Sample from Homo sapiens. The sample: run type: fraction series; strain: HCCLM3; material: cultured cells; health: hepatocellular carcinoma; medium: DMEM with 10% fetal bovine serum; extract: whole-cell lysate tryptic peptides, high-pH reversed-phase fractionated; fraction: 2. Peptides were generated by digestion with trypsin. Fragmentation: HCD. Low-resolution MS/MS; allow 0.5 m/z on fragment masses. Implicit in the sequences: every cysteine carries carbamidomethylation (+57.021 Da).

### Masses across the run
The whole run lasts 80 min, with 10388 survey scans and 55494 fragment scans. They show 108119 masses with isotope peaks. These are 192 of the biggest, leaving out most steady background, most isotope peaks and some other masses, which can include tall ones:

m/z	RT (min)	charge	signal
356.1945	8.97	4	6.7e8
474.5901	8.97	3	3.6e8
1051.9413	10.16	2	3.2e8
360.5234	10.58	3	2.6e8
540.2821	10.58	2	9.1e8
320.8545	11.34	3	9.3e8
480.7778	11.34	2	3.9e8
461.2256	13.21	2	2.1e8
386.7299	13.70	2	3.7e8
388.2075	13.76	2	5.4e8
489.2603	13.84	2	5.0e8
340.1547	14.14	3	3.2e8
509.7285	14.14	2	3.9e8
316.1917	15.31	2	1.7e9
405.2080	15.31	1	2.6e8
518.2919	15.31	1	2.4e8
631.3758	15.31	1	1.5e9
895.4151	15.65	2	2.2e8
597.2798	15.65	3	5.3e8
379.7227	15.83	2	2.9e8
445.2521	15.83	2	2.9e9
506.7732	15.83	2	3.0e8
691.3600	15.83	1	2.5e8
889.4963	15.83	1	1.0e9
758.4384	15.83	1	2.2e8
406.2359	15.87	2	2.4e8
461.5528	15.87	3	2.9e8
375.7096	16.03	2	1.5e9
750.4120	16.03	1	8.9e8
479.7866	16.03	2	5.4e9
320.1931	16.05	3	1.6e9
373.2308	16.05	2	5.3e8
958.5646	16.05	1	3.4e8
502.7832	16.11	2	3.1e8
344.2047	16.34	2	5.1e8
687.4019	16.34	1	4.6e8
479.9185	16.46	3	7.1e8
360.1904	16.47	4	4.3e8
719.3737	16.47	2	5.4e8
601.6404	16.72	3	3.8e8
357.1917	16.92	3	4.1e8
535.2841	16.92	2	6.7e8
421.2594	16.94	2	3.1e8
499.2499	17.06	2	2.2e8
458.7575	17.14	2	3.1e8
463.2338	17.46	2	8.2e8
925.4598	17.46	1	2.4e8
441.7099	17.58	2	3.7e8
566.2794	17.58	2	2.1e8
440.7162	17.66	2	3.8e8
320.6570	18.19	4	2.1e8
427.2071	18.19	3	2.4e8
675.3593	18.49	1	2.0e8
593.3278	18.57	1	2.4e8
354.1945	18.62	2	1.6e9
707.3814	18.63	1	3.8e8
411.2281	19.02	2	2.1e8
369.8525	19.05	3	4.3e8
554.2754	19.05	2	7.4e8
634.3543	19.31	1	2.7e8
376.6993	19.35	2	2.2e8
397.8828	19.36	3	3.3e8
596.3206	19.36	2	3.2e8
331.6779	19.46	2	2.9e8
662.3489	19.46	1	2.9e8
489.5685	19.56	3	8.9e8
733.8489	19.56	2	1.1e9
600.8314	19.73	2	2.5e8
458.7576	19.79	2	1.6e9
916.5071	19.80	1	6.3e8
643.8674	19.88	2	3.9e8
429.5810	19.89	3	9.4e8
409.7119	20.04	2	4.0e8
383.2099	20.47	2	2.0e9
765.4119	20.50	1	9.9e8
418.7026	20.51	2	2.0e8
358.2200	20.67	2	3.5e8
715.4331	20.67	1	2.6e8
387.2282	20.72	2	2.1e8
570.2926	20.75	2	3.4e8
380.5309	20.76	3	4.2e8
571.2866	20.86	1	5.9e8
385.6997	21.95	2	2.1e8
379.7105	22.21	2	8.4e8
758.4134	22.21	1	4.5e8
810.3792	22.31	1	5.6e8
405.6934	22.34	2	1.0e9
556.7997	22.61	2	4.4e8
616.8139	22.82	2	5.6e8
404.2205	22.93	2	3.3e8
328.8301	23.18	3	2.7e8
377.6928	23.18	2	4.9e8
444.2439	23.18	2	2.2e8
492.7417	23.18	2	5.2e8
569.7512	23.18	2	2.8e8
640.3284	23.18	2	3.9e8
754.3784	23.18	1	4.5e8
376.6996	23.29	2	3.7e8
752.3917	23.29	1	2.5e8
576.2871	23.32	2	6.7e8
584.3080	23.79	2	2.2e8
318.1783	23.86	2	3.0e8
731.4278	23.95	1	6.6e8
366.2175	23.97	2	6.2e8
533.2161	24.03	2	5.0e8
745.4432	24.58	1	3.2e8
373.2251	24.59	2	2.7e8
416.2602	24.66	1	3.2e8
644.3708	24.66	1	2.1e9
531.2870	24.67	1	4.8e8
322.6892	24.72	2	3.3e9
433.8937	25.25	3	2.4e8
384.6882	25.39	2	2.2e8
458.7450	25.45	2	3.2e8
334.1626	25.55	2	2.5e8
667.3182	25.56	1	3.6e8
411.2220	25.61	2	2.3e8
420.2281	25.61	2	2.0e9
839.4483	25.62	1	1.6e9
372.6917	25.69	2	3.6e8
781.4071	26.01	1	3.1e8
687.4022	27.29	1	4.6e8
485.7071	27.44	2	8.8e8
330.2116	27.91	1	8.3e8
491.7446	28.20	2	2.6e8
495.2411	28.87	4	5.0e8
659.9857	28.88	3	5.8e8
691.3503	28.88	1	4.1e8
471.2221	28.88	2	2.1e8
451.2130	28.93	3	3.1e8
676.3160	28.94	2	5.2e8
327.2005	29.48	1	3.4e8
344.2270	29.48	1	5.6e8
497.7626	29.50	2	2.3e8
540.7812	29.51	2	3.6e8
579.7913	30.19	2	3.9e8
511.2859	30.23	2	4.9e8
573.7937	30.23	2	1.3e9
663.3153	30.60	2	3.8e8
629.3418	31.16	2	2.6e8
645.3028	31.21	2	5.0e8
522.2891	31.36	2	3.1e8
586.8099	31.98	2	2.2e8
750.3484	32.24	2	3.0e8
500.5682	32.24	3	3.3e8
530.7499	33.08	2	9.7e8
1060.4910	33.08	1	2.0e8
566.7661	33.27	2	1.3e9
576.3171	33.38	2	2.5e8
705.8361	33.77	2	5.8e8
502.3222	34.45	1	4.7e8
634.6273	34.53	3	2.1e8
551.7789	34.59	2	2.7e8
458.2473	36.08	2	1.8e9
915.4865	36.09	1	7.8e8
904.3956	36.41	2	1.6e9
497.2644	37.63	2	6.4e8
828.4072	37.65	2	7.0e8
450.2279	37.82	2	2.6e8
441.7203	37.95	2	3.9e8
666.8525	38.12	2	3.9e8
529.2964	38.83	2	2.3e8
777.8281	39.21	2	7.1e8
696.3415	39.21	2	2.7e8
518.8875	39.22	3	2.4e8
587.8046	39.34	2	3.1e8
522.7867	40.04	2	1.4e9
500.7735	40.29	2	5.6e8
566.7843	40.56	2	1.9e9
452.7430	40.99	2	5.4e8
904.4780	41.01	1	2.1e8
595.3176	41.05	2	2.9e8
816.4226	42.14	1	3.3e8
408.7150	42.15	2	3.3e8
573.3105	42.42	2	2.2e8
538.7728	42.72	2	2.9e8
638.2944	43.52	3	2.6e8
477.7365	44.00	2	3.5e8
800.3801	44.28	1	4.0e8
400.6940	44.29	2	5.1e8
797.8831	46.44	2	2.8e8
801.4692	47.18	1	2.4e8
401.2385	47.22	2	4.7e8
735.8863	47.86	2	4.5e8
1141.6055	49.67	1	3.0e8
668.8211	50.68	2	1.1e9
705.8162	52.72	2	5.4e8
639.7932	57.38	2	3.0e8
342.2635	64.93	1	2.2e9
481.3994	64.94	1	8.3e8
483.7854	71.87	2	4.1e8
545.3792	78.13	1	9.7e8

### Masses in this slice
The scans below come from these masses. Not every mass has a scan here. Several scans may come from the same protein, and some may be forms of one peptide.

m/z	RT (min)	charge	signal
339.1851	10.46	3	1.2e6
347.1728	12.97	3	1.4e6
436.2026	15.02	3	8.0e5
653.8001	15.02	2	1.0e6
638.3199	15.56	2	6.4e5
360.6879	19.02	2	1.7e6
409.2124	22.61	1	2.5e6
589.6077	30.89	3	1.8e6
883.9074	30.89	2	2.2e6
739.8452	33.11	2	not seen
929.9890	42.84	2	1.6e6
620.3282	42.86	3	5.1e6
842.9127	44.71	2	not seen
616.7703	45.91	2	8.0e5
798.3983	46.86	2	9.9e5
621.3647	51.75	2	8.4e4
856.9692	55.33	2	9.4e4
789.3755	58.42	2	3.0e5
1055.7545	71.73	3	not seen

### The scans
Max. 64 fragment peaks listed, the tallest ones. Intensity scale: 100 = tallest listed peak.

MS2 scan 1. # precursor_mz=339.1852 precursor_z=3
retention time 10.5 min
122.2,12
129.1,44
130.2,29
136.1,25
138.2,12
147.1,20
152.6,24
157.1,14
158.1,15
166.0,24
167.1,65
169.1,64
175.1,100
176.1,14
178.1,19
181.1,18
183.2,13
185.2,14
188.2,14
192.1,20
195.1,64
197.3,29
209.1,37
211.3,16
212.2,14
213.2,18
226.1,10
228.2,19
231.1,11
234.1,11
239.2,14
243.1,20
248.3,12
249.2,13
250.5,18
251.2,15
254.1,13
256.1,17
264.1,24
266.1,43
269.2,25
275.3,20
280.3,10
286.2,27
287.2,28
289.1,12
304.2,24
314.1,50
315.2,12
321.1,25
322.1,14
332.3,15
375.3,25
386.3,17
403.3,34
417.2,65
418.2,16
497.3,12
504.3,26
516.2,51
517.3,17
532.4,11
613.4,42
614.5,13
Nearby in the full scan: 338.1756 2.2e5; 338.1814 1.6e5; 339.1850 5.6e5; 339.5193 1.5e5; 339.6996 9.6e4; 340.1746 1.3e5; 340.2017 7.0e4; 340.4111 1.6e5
Sequences that fit:
- AHGHPVIER, 99%
Protein: Something about silencing protein 10 (UTP3, Q9NQZ2)
Fragment assignments: 175.1 [y1] | 304.2 [y2] | 417.2 [y3] | 516.2 [y4] | 613.4 [y5] | 209.1 [b2] | 266.1 [b3] | 403.3 [b4] | 157.1 [y1-H2O] | 158.1 [y1-NH3] | 287.2 [y2-NH3] | 181.1 [a2] | 418.2 [y3 M+1] | 517.3 [y4 M+1] | 614.5 [y5 M+1]

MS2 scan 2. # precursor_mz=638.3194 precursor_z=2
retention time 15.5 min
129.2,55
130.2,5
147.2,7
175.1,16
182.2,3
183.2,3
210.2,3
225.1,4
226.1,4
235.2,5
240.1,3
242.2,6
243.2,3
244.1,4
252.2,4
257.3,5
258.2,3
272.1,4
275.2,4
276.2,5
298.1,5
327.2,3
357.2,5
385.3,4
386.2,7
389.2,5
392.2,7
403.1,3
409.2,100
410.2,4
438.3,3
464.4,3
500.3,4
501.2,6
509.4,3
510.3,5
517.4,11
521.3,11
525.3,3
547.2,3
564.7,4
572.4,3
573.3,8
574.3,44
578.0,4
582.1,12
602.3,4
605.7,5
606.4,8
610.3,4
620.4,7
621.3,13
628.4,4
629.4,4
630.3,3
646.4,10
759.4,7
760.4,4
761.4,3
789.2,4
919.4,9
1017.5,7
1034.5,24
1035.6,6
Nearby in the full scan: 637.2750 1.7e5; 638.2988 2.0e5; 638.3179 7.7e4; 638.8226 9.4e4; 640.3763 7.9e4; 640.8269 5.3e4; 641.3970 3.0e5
Sequences that fit:
- LKDCLENQQK, 99%
Protein: POC1 centriolar protein homolog B (POC1B, Q8TC44)
Fragment assignments: 147.2 [y1] | 275.2 [y2] | 646.4 [y5] | 919.4 [y7] | 1034.5 [y8] | 582.1 [y9++] | 242.2 [b2] | 357.2 [b3] | 129.2 [y1-H2O] | 257.3 [y2-H2O] | 385.3 [y3-H2O] | 628.4 [y5-H2O] | 1017.5 [y8-NH3] | 225.1 [b2-NH3] | 517.4 [y4 or b4] | 1035.6 [y8 M+1]

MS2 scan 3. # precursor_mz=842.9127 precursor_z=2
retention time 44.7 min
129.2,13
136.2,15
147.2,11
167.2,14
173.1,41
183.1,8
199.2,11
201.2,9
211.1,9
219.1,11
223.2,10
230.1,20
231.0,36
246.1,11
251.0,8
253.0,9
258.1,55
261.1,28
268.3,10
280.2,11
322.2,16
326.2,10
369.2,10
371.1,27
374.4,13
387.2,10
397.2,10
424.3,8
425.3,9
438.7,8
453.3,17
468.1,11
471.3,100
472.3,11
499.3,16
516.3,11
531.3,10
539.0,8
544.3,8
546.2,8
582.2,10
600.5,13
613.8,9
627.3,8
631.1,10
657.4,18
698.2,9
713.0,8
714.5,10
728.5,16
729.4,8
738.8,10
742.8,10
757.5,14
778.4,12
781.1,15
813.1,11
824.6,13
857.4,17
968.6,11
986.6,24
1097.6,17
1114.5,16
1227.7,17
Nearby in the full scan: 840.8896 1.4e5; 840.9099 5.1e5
Sequences that fit:
- TVPCLQEEAGEPLGGK, 99%
Protein: Pleckstrin homology domain-containing family G member 3 (PLEKHG3, A1L390)
Fragment assignments: 147.2 [y1] | 261.1 [y3] | 374.4 [y4] | 471.3 [y5] | 600.5 [y6] | 657.4 [y7] | 728.5 [y8] | 857.4 [y9] | 986.6 [y10] | 1114.5 [y11] | 1227.7 [y12] | 201.2 [b2] | 129.2 [y1-H2O] | 453.3 [y5-H2O] | 968.6 [y10-H2O] | 183.1 [b2-H2O] | 280.2 [b3-H2O] | 173.1 [a2] | 472.3 [y5 M+1] | 729.4 [y8 M+1]

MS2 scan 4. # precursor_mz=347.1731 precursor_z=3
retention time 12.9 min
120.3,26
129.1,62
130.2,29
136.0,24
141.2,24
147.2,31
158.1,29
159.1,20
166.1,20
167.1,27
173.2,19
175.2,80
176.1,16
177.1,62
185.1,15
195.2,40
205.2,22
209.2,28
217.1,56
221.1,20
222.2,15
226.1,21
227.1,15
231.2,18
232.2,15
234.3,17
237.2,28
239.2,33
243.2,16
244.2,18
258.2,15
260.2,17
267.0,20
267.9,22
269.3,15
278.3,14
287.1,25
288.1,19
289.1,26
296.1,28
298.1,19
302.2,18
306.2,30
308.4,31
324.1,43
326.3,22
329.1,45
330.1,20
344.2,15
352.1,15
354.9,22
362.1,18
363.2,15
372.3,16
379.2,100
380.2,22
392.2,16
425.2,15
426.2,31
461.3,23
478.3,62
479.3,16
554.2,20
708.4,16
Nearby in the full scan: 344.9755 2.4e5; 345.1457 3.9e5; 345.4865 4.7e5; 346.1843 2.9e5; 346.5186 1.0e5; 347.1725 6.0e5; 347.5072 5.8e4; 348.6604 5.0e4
Sequences that fit:
- THGEHVGFR, 99%
Protein: Protein O-glucosyltransferase 2 (POGLUT2, Q6UW63)
Fragment assignments: 175.2 [y1] | 379.2 [y3] | 478.3 [y4] | 308.4 [y5++] | 239.2 [b2] | 296.1 [b3] | 425.2 [b4] | 158.1 [y1-NH3] | 362.1 [y3-NH3] | 221.1 [b2-H2O or b6+++] | 380.2 [y3 M+1] | 479.3 [y4 M+1]

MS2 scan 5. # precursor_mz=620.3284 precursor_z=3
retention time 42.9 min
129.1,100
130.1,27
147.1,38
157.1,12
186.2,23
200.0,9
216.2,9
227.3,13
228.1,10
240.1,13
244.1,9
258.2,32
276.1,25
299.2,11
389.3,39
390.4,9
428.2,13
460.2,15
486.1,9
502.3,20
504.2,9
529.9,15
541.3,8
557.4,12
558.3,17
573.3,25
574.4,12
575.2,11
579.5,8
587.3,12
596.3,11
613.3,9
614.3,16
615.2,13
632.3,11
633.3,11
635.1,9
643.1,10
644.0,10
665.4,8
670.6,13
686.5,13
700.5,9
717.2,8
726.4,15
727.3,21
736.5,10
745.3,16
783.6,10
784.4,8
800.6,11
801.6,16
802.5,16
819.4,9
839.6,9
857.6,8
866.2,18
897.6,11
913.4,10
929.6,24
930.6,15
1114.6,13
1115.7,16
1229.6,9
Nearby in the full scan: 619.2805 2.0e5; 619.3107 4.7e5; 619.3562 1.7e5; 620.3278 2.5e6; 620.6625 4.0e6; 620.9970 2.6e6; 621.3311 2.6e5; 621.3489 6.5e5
Sequences that fit:
- KSEDDGIGKENLAILEK, 99%
Protein: Ubiquitin-conjugating enzyme E2 Q1 (UBE2Q1, Q7Z7E8)
Fragment assignments: 147.1 [y1] | 276.1 [y2] | 389.3 [y3] | 502.3 [y4] | 573.3 [y5] | 686.5 [y6] | 800.6 [y7] | 929.6 [y8] | 1114.6 [y10] | 643.1 [y12++] | 700.5 [y13++] | 866.2 [y16++] | 216.2 [b2] | 460.2 [b4] | 632.3 [b6] | 745.3 [b7] | 587.3 [b11++] | 644.0 [b12++] | 129.1 [y1-H2O] | 258.2 [y2-H2O] | 558.3 [y10++ or b5-NH3] | 390.4 [y3 M+1] | 574.4 [y5 M+1] | 930.6 [y8 M+1]

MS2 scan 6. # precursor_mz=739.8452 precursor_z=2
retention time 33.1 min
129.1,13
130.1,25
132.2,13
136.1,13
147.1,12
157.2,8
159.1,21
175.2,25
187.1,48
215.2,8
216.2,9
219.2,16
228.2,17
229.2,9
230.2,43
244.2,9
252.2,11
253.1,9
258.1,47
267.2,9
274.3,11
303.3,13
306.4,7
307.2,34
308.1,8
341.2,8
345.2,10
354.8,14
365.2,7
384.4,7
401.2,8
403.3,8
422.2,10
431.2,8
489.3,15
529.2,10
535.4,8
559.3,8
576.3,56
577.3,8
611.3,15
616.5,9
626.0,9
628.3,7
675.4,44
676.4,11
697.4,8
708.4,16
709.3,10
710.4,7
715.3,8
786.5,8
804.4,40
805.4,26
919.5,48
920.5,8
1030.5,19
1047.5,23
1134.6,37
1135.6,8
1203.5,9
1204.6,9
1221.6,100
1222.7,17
Sequences that fit:
- AWSSQDEVSTNVR, 99%
Protein: Pleckstrin homology domain-containing family G member 3 (PLEKHG3, A1L390)
Fragment assignments: 175.2 [y1] | 274.3 [y2] | 489.3 [y4] | 576.3 [y5] | 675.4 [y6] | 804.4 [y7] | 919.5 [y8] | 1047.5 [y9] | 1134.6 [y10] | 1221.6 [y11] | 611.3 [y11++] | 258.1 [b2] | 345.2 [b3] | 157.2 [y1-H2O] | 559.3 [y5-NH3] | 786.5 [y7-H2O] | 1030.5 [y9-NH3] | 230.2 [a2] | 159.1 [W immonium] | 577.3 [y5 M+1] | 676.4 [y6 M+1] | 805.4 [y7 M+1] | 920.5 [y8 M+1] | 1135.6 [y10 M+1] | 1222.7 [y11 M+1]

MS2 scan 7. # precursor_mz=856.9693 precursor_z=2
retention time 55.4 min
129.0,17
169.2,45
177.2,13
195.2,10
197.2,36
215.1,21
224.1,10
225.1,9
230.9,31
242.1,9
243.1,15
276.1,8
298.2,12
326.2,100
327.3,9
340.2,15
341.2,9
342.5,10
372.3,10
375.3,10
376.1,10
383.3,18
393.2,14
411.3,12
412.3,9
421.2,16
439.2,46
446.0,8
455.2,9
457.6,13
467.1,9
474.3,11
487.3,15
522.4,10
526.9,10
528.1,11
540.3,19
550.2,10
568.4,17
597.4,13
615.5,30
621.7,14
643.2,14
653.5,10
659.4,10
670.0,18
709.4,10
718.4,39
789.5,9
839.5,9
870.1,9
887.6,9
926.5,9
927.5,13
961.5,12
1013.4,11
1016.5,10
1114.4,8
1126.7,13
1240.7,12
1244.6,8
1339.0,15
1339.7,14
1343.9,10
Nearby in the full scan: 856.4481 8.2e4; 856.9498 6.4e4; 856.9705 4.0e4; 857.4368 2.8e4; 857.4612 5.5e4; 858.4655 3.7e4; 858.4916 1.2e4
Sequences that fit: unknown

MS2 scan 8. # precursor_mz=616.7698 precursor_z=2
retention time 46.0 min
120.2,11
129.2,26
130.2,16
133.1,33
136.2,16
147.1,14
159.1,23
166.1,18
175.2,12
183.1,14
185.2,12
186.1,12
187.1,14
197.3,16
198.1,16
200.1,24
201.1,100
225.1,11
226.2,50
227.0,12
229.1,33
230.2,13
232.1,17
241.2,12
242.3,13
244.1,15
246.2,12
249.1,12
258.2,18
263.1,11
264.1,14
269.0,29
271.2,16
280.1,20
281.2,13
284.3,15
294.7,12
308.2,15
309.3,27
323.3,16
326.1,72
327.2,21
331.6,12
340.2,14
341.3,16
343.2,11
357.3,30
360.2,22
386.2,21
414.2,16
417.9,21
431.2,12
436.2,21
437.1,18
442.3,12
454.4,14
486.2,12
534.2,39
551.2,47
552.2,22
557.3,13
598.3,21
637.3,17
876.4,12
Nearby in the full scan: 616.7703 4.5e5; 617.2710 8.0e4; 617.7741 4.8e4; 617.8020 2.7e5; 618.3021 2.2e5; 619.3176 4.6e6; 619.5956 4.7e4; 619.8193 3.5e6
Sequences that fit:
- DIQGPGNPQCF, 99%
Protein: Elongator complex protein 1 (ELP1, O95163)
Fragment assignments: 166.1 [y1] | 326.1 [y2] | 551.2 [y4] | 876.4 [y8] | 229.1 [b2] | 357.3 [b3] | 414.2 [b4] | 436.2 [y3-H2O] | 534.2 [y4-NH3] | 340.2 [b3-NH3] | 201.1 [a2] | 386.2 [a4] | 552.2 [y4 M+1]

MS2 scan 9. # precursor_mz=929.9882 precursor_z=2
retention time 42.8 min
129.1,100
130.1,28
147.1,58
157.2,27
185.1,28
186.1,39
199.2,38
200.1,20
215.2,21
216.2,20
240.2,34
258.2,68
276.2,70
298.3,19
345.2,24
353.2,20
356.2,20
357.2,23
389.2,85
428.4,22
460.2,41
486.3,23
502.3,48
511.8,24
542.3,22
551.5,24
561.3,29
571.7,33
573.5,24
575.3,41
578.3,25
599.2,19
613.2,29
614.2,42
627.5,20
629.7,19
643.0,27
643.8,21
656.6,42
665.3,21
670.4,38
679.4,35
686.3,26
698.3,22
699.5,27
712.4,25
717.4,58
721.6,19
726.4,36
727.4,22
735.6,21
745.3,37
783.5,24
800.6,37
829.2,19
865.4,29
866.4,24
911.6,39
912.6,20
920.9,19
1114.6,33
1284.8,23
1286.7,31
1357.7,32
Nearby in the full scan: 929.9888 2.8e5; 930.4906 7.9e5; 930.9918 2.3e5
The same neutral mass as scan 5, in a different charge state and at about the same time. Recurring here: that scan's y2, y3, y4, y5, y6, y7, y10 and y12++.
Sequences that fit:
- KSEDDGIGKENLAILEK, 99%
Protein: Ubiquitin-conjugating enzyme E2 Q1 (UBE2Q1, Q7Z7E8)
Fragment assignments: 147.1 [y1] | 276.2 [y2] | 389.2 [y3] | 502.3 [y4] | 573.5 [y5] | 686.3 [y6] | 800.6 [y7] | 1114.6 [y10] | 1284.8 [y12] | 643.0 [y12++] | 345.2 [b3] | 460.2 [b4] | 575.3 [b5] | 745.3 [b7] | 1286.7 [b12] | 1357.7 [b13] | 679.4 [b13++] | 129.1 [y1-H2O] | 258.2 [y2-H2O] | 614.2 [b6-H2O] | 783.5 [y7-NH3 or b15-H2O++] | 920.9 [precursor-H2O++]

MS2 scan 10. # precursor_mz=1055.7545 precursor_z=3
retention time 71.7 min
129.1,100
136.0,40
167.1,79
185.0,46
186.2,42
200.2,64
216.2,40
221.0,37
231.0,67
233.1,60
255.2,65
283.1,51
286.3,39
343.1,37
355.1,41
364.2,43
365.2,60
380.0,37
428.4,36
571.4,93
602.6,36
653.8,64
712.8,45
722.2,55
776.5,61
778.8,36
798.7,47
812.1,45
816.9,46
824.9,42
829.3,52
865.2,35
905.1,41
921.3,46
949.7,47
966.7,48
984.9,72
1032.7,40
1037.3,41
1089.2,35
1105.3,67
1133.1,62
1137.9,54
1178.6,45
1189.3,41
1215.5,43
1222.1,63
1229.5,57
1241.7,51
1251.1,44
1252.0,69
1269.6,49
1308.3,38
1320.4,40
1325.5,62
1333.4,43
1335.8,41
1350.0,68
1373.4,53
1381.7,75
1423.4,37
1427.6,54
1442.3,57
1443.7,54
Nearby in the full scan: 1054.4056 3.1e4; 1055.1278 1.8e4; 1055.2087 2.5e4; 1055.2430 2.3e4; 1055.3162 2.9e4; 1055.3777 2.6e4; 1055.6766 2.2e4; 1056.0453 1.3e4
Sequences that fit: no peptide assigned

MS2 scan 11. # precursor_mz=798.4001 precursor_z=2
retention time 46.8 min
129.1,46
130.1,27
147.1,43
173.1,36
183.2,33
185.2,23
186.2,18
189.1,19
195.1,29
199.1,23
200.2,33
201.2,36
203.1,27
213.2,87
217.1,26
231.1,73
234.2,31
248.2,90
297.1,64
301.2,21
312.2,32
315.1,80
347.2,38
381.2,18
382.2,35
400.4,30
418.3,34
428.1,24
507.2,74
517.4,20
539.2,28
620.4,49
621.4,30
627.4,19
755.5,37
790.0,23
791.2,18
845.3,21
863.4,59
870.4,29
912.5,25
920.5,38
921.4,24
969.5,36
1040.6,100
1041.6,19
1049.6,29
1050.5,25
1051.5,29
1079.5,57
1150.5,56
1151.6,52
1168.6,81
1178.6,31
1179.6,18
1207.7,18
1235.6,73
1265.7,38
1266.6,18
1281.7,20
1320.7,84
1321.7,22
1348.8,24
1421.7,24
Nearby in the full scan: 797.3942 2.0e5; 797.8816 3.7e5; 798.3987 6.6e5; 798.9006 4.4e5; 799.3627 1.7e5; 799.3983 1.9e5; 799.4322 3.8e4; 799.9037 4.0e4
Sequences that fit:
- EANIQAVDSEVGLTK with a sodium ion in place of a proton (+21.982 Da); the site is not settled, 90%
Protein: STE20-like serine/threonine-protein kinase (SLK, Q9H2G2)
Fragment assignments: 147.1 [y1] | 248.2 [y2] | 418.3 [y4] | 517.4 [y5] | 870.4 [y8] | 969.5 [y9] | 1040.6 [y10] | 1168.6 [y11] | 1281.7 [y12] | 201.2 [b2] | 315.1 [b3] | 428.1 [b4] | 627.4 [b6] | 863.4 [b8] | 1079.5 [b10] | 1178.6 [b11] | 1235.6 [b12] | 1348.8 [b13] | 129.1 [y1-H2O] | 183.2 [b2-H2O] | 297.1 [b3-H2O] | 539.2 [b5-NH3] | 845.3 [b8-H2O] | 173.1 [a2] | 1051.5 [a10] | 1421.7 [a14] | 1041.6 [y10 M+1] | 1179.6 [b11 M+1]

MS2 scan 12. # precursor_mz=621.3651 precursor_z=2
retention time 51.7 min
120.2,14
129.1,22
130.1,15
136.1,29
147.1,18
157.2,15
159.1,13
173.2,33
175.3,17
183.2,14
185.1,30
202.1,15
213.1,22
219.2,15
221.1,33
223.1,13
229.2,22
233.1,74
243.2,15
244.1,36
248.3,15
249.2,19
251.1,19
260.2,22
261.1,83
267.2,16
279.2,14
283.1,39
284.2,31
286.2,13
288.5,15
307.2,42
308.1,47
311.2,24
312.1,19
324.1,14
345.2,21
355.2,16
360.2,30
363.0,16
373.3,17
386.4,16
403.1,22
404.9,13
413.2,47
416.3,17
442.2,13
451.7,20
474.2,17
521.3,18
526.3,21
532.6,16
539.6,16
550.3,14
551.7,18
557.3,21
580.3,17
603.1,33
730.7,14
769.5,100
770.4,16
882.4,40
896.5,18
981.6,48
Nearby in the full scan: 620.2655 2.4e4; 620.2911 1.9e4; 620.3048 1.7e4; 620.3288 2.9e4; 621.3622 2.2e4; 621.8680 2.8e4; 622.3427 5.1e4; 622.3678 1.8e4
Sequences that fit:
- FIVLATALHEK, 99%
Protein: Rho guanine nucleotide exchange factor 10 (ARHGEF10, O15013)
Fragment assignments: 147.1 [y1] | 413.2 [y3] | 526.3 [y4] | 769.5 [y7] | 882.4 [y8] | 981.6 [y9] | 261.1 [b2] | 360.2 [b3] | 129.1 [y1-H2O] | 580.3 [y5-NH3] | 243.2 [b2-H2O] | 233.1 [a2] | 770.4 [y7 M+1]

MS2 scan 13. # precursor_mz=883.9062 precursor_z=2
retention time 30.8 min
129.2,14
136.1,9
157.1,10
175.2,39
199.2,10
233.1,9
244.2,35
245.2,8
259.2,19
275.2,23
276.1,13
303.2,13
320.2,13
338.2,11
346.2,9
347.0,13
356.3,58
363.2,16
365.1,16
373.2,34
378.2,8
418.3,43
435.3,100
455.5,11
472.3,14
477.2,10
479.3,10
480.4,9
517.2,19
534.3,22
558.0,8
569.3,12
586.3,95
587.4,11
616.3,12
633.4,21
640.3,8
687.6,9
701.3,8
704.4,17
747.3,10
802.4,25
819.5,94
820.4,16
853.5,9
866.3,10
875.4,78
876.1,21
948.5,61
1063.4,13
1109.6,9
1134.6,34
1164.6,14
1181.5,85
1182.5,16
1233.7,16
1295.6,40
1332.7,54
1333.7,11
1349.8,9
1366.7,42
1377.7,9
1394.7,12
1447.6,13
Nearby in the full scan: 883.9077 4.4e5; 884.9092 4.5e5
Sequences that fit:
- RYDVVADCSDNVPTR, 99%
Protein: Adenylyltransferase and sulfurtransferase MOCS3 (MOCS3, O95396)
Fragment assignments: 175.2 [y1] | 373.2 [y3] | 472.3 [y4] | 586.3 [y5] | 701.3 [y6] | 948.5 [y8] | 1063.4 [y9] | 1134.6 [y10] | 1233.7 [y11] | 1332.7 [y12] | 1447.6 [y13] | 320.2 [b2] | 435.3 [b3] | 534.3 [b4] | 633.4 [b5] | 704.4 [b6] | 819.5 [b7] | 1181.5 [b10] | 1295.6 [b11] | 1394.7 [b12] | 157.1 [y1-H2O] | 259.2 [y2-NH3] | 569.3 [y5-NH3] | 303.2 [b2-NH3] | 418.3 [b3-NH3] | 517.2 [b4-NH3] | 616.3 [b5-NH3] | 802.4 [b7-NH3] | 1164.6 [b10-NH3] | 1377.7 [b12-NH3] | 129.2 [a1] | 136.1 [Y immonium] | 587.4 [y5 M+1] | 820.4 [b7 M+1] | 1182.5 [b10 M+1] | 1333.7 [y12 M+1]

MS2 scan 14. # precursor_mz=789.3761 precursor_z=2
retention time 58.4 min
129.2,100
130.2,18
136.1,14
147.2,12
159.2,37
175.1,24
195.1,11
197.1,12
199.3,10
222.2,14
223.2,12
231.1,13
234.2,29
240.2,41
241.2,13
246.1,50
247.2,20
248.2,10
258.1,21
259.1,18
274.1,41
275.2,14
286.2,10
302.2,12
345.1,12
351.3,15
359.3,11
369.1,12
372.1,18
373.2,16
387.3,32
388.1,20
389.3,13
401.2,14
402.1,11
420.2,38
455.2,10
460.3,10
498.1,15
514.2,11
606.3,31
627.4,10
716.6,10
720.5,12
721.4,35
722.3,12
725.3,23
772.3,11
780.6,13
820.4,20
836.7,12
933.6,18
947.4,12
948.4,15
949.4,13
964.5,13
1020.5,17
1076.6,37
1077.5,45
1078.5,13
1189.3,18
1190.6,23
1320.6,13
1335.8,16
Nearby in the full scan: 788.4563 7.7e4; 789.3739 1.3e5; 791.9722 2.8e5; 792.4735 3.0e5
Sequences that fit:
- EKEEEIVDWWSK, 99%
Protein: Myoferlin (MYOF, Q9NZM1)
Fragment assignments: 147.2 [y1] | 234.2 [y2] | 420.2 [y3] | 606.3 [y4] | 721.4 [y5] | 820.4 [y6] | 933.6 [y7] | 1320.6 [y10] | 258.1 [b2] | 387.3 [b3] | 129.2 [y1-H2O] | 240.2 [b2-H2O] | 627.4 [b5-H2O] | 359.3 [a3] | 780.6 [precursor-H2O++] | 159.2 [W immonium] | 722.3 [y5 M+1]

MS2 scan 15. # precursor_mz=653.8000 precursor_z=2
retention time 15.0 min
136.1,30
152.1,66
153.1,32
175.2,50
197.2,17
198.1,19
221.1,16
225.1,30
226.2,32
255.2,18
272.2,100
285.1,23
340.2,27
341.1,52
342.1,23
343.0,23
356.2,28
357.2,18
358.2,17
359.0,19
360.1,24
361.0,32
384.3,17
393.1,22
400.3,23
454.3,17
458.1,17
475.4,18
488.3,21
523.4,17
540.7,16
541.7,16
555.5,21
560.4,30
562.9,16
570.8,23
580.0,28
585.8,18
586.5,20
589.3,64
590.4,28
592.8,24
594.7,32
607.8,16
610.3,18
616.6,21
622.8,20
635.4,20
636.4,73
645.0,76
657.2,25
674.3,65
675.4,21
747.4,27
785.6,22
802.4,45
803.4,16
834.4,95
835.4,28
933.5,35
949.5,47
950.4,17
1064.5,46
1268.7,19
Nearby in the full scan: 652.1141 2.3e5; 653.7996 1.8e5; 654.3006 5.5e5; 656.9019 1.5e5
Sequences that fit:
- QNDFQNCKPR, 99%
Protein: DNA repair and recombination protein RAD54B (RAD54B, Q9Y620)
Fragment assignments: 175.2 [y1] | 272.2 [y2] | 400.3 [y3] | 560.4 [y4] | 674.3 [y5] | 802.4 [y6] | 949.5 [y7] | 475.4 [y7++] | 1064.5 [y8] | 358.2 [b3] | 747.4 [b6] | 255.2 [y2-NH3] | 225.1 [b2-H2O] | 340.2 [b3-H2O] | 341.1 [b3-NH3] | 488.3 [b4-NH3] | 645.0 [precursor-H2O++] | 675.4 [y5 M+1] | 803.4 [y6 M+1] | 950.4 [y7 M+1]

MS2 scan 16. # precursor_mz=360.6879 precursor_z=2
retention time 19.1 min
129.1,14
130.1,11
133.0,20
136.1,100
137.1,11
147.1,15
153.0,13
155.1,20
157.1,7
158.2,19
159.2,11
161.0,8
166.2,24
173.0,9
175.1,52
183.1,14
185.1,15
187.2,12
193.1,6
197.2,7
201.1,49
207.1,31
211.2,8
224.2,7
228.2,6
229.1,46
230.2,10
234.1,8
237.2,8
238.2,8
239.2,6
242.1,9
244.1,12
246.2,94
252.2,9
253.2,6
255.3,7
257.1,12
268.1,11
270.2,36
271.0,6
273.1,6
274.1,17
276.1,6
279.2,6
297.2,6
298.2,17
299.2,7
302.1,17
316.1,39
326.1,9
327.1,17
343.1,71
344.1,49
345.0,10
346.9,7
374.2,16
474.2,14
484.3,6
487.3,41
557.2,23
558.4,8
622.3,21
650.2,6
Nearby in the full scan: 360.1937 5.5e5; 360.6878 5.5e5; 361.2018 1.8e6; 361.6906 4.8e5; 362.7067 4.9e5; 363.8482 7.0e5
Sequences that fit:
- MGGTQVK, 75%
Protein: Isoform 2 of Dixin (DIXDC1, Q155Q3-2), if the peptide is right
Fragment assignments: 147.1 [y1] | 374.2 [y3] | 129.1 [y1-H2O] | 557.2 [b6-NH3] | 161.0 [a2] | 246.2 [y2 or b3] | 558.4 [b6-NH3 M+1]

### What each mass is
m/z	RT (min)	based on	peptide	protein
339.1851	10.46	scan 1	AHGHPVIER	UTP3
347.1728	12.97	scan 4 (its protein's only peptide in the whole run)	THGEHVGFR	POGLUT2 (rests on one peptide)
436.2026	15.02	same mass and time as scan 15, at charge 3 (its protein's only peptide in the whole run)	QNDFQNCKPR	RAD54B (rests on one peptide)
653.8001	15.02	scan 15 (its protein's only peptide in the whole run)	QNDFQNCKPR	RAD54B (rests on one peptide)
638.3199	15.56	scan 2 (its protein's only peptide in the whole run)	LKDCLENQQK	POC1B (rests on one peptide)
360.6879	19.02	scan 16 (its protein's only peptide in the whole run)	MGGTQVK (uncertain)	DIXDC1, if the peptide is right (rests on one peptide)
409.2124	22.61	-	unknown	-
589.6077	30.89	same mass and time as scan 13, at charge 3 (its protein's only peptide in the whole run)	RYDVVADCSDNVPTR	MOCS3 (rests on one peptide)
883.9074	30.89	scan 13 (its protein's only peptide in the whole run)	RYDVVADCSDNVPTR	MOCS3 (rests on one peptide)
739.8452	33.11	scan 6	AWSSQDEVSTNVR	PLEKHG3
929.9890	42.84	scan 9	KSEDDGIGKENLAILEK	UBE2Q1
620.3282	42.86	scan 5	KSEDDGIGKENLAILEK	UBE2Q1
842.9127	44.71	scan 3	TVPCLQEEAGEPLGGK	PLEKHG3
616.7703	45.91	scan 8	DIQGPGNPQCF	ELP1
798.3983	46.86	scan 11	EANIQAVDSEVGLTK + a sodium ion in place of a proton (+21.982 Da) (site open)	SLK
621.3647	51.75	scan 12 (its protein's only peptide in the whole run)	FIVLATALHEK	ARHGEF10 (rests on one peptide)
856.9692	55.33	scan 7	unknown	-
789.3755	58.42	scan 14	EKEEEIVDWWSK	MYOF
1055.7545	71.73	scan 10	unknown	-

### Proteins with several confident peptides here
- Scans 3 and 6: 2 peptides of Pleckstrin homology domain-containing family G member 3 (PLEKHG3, A1L390). These scans cover residues 430-442 and 964-979 of its 1219 residues.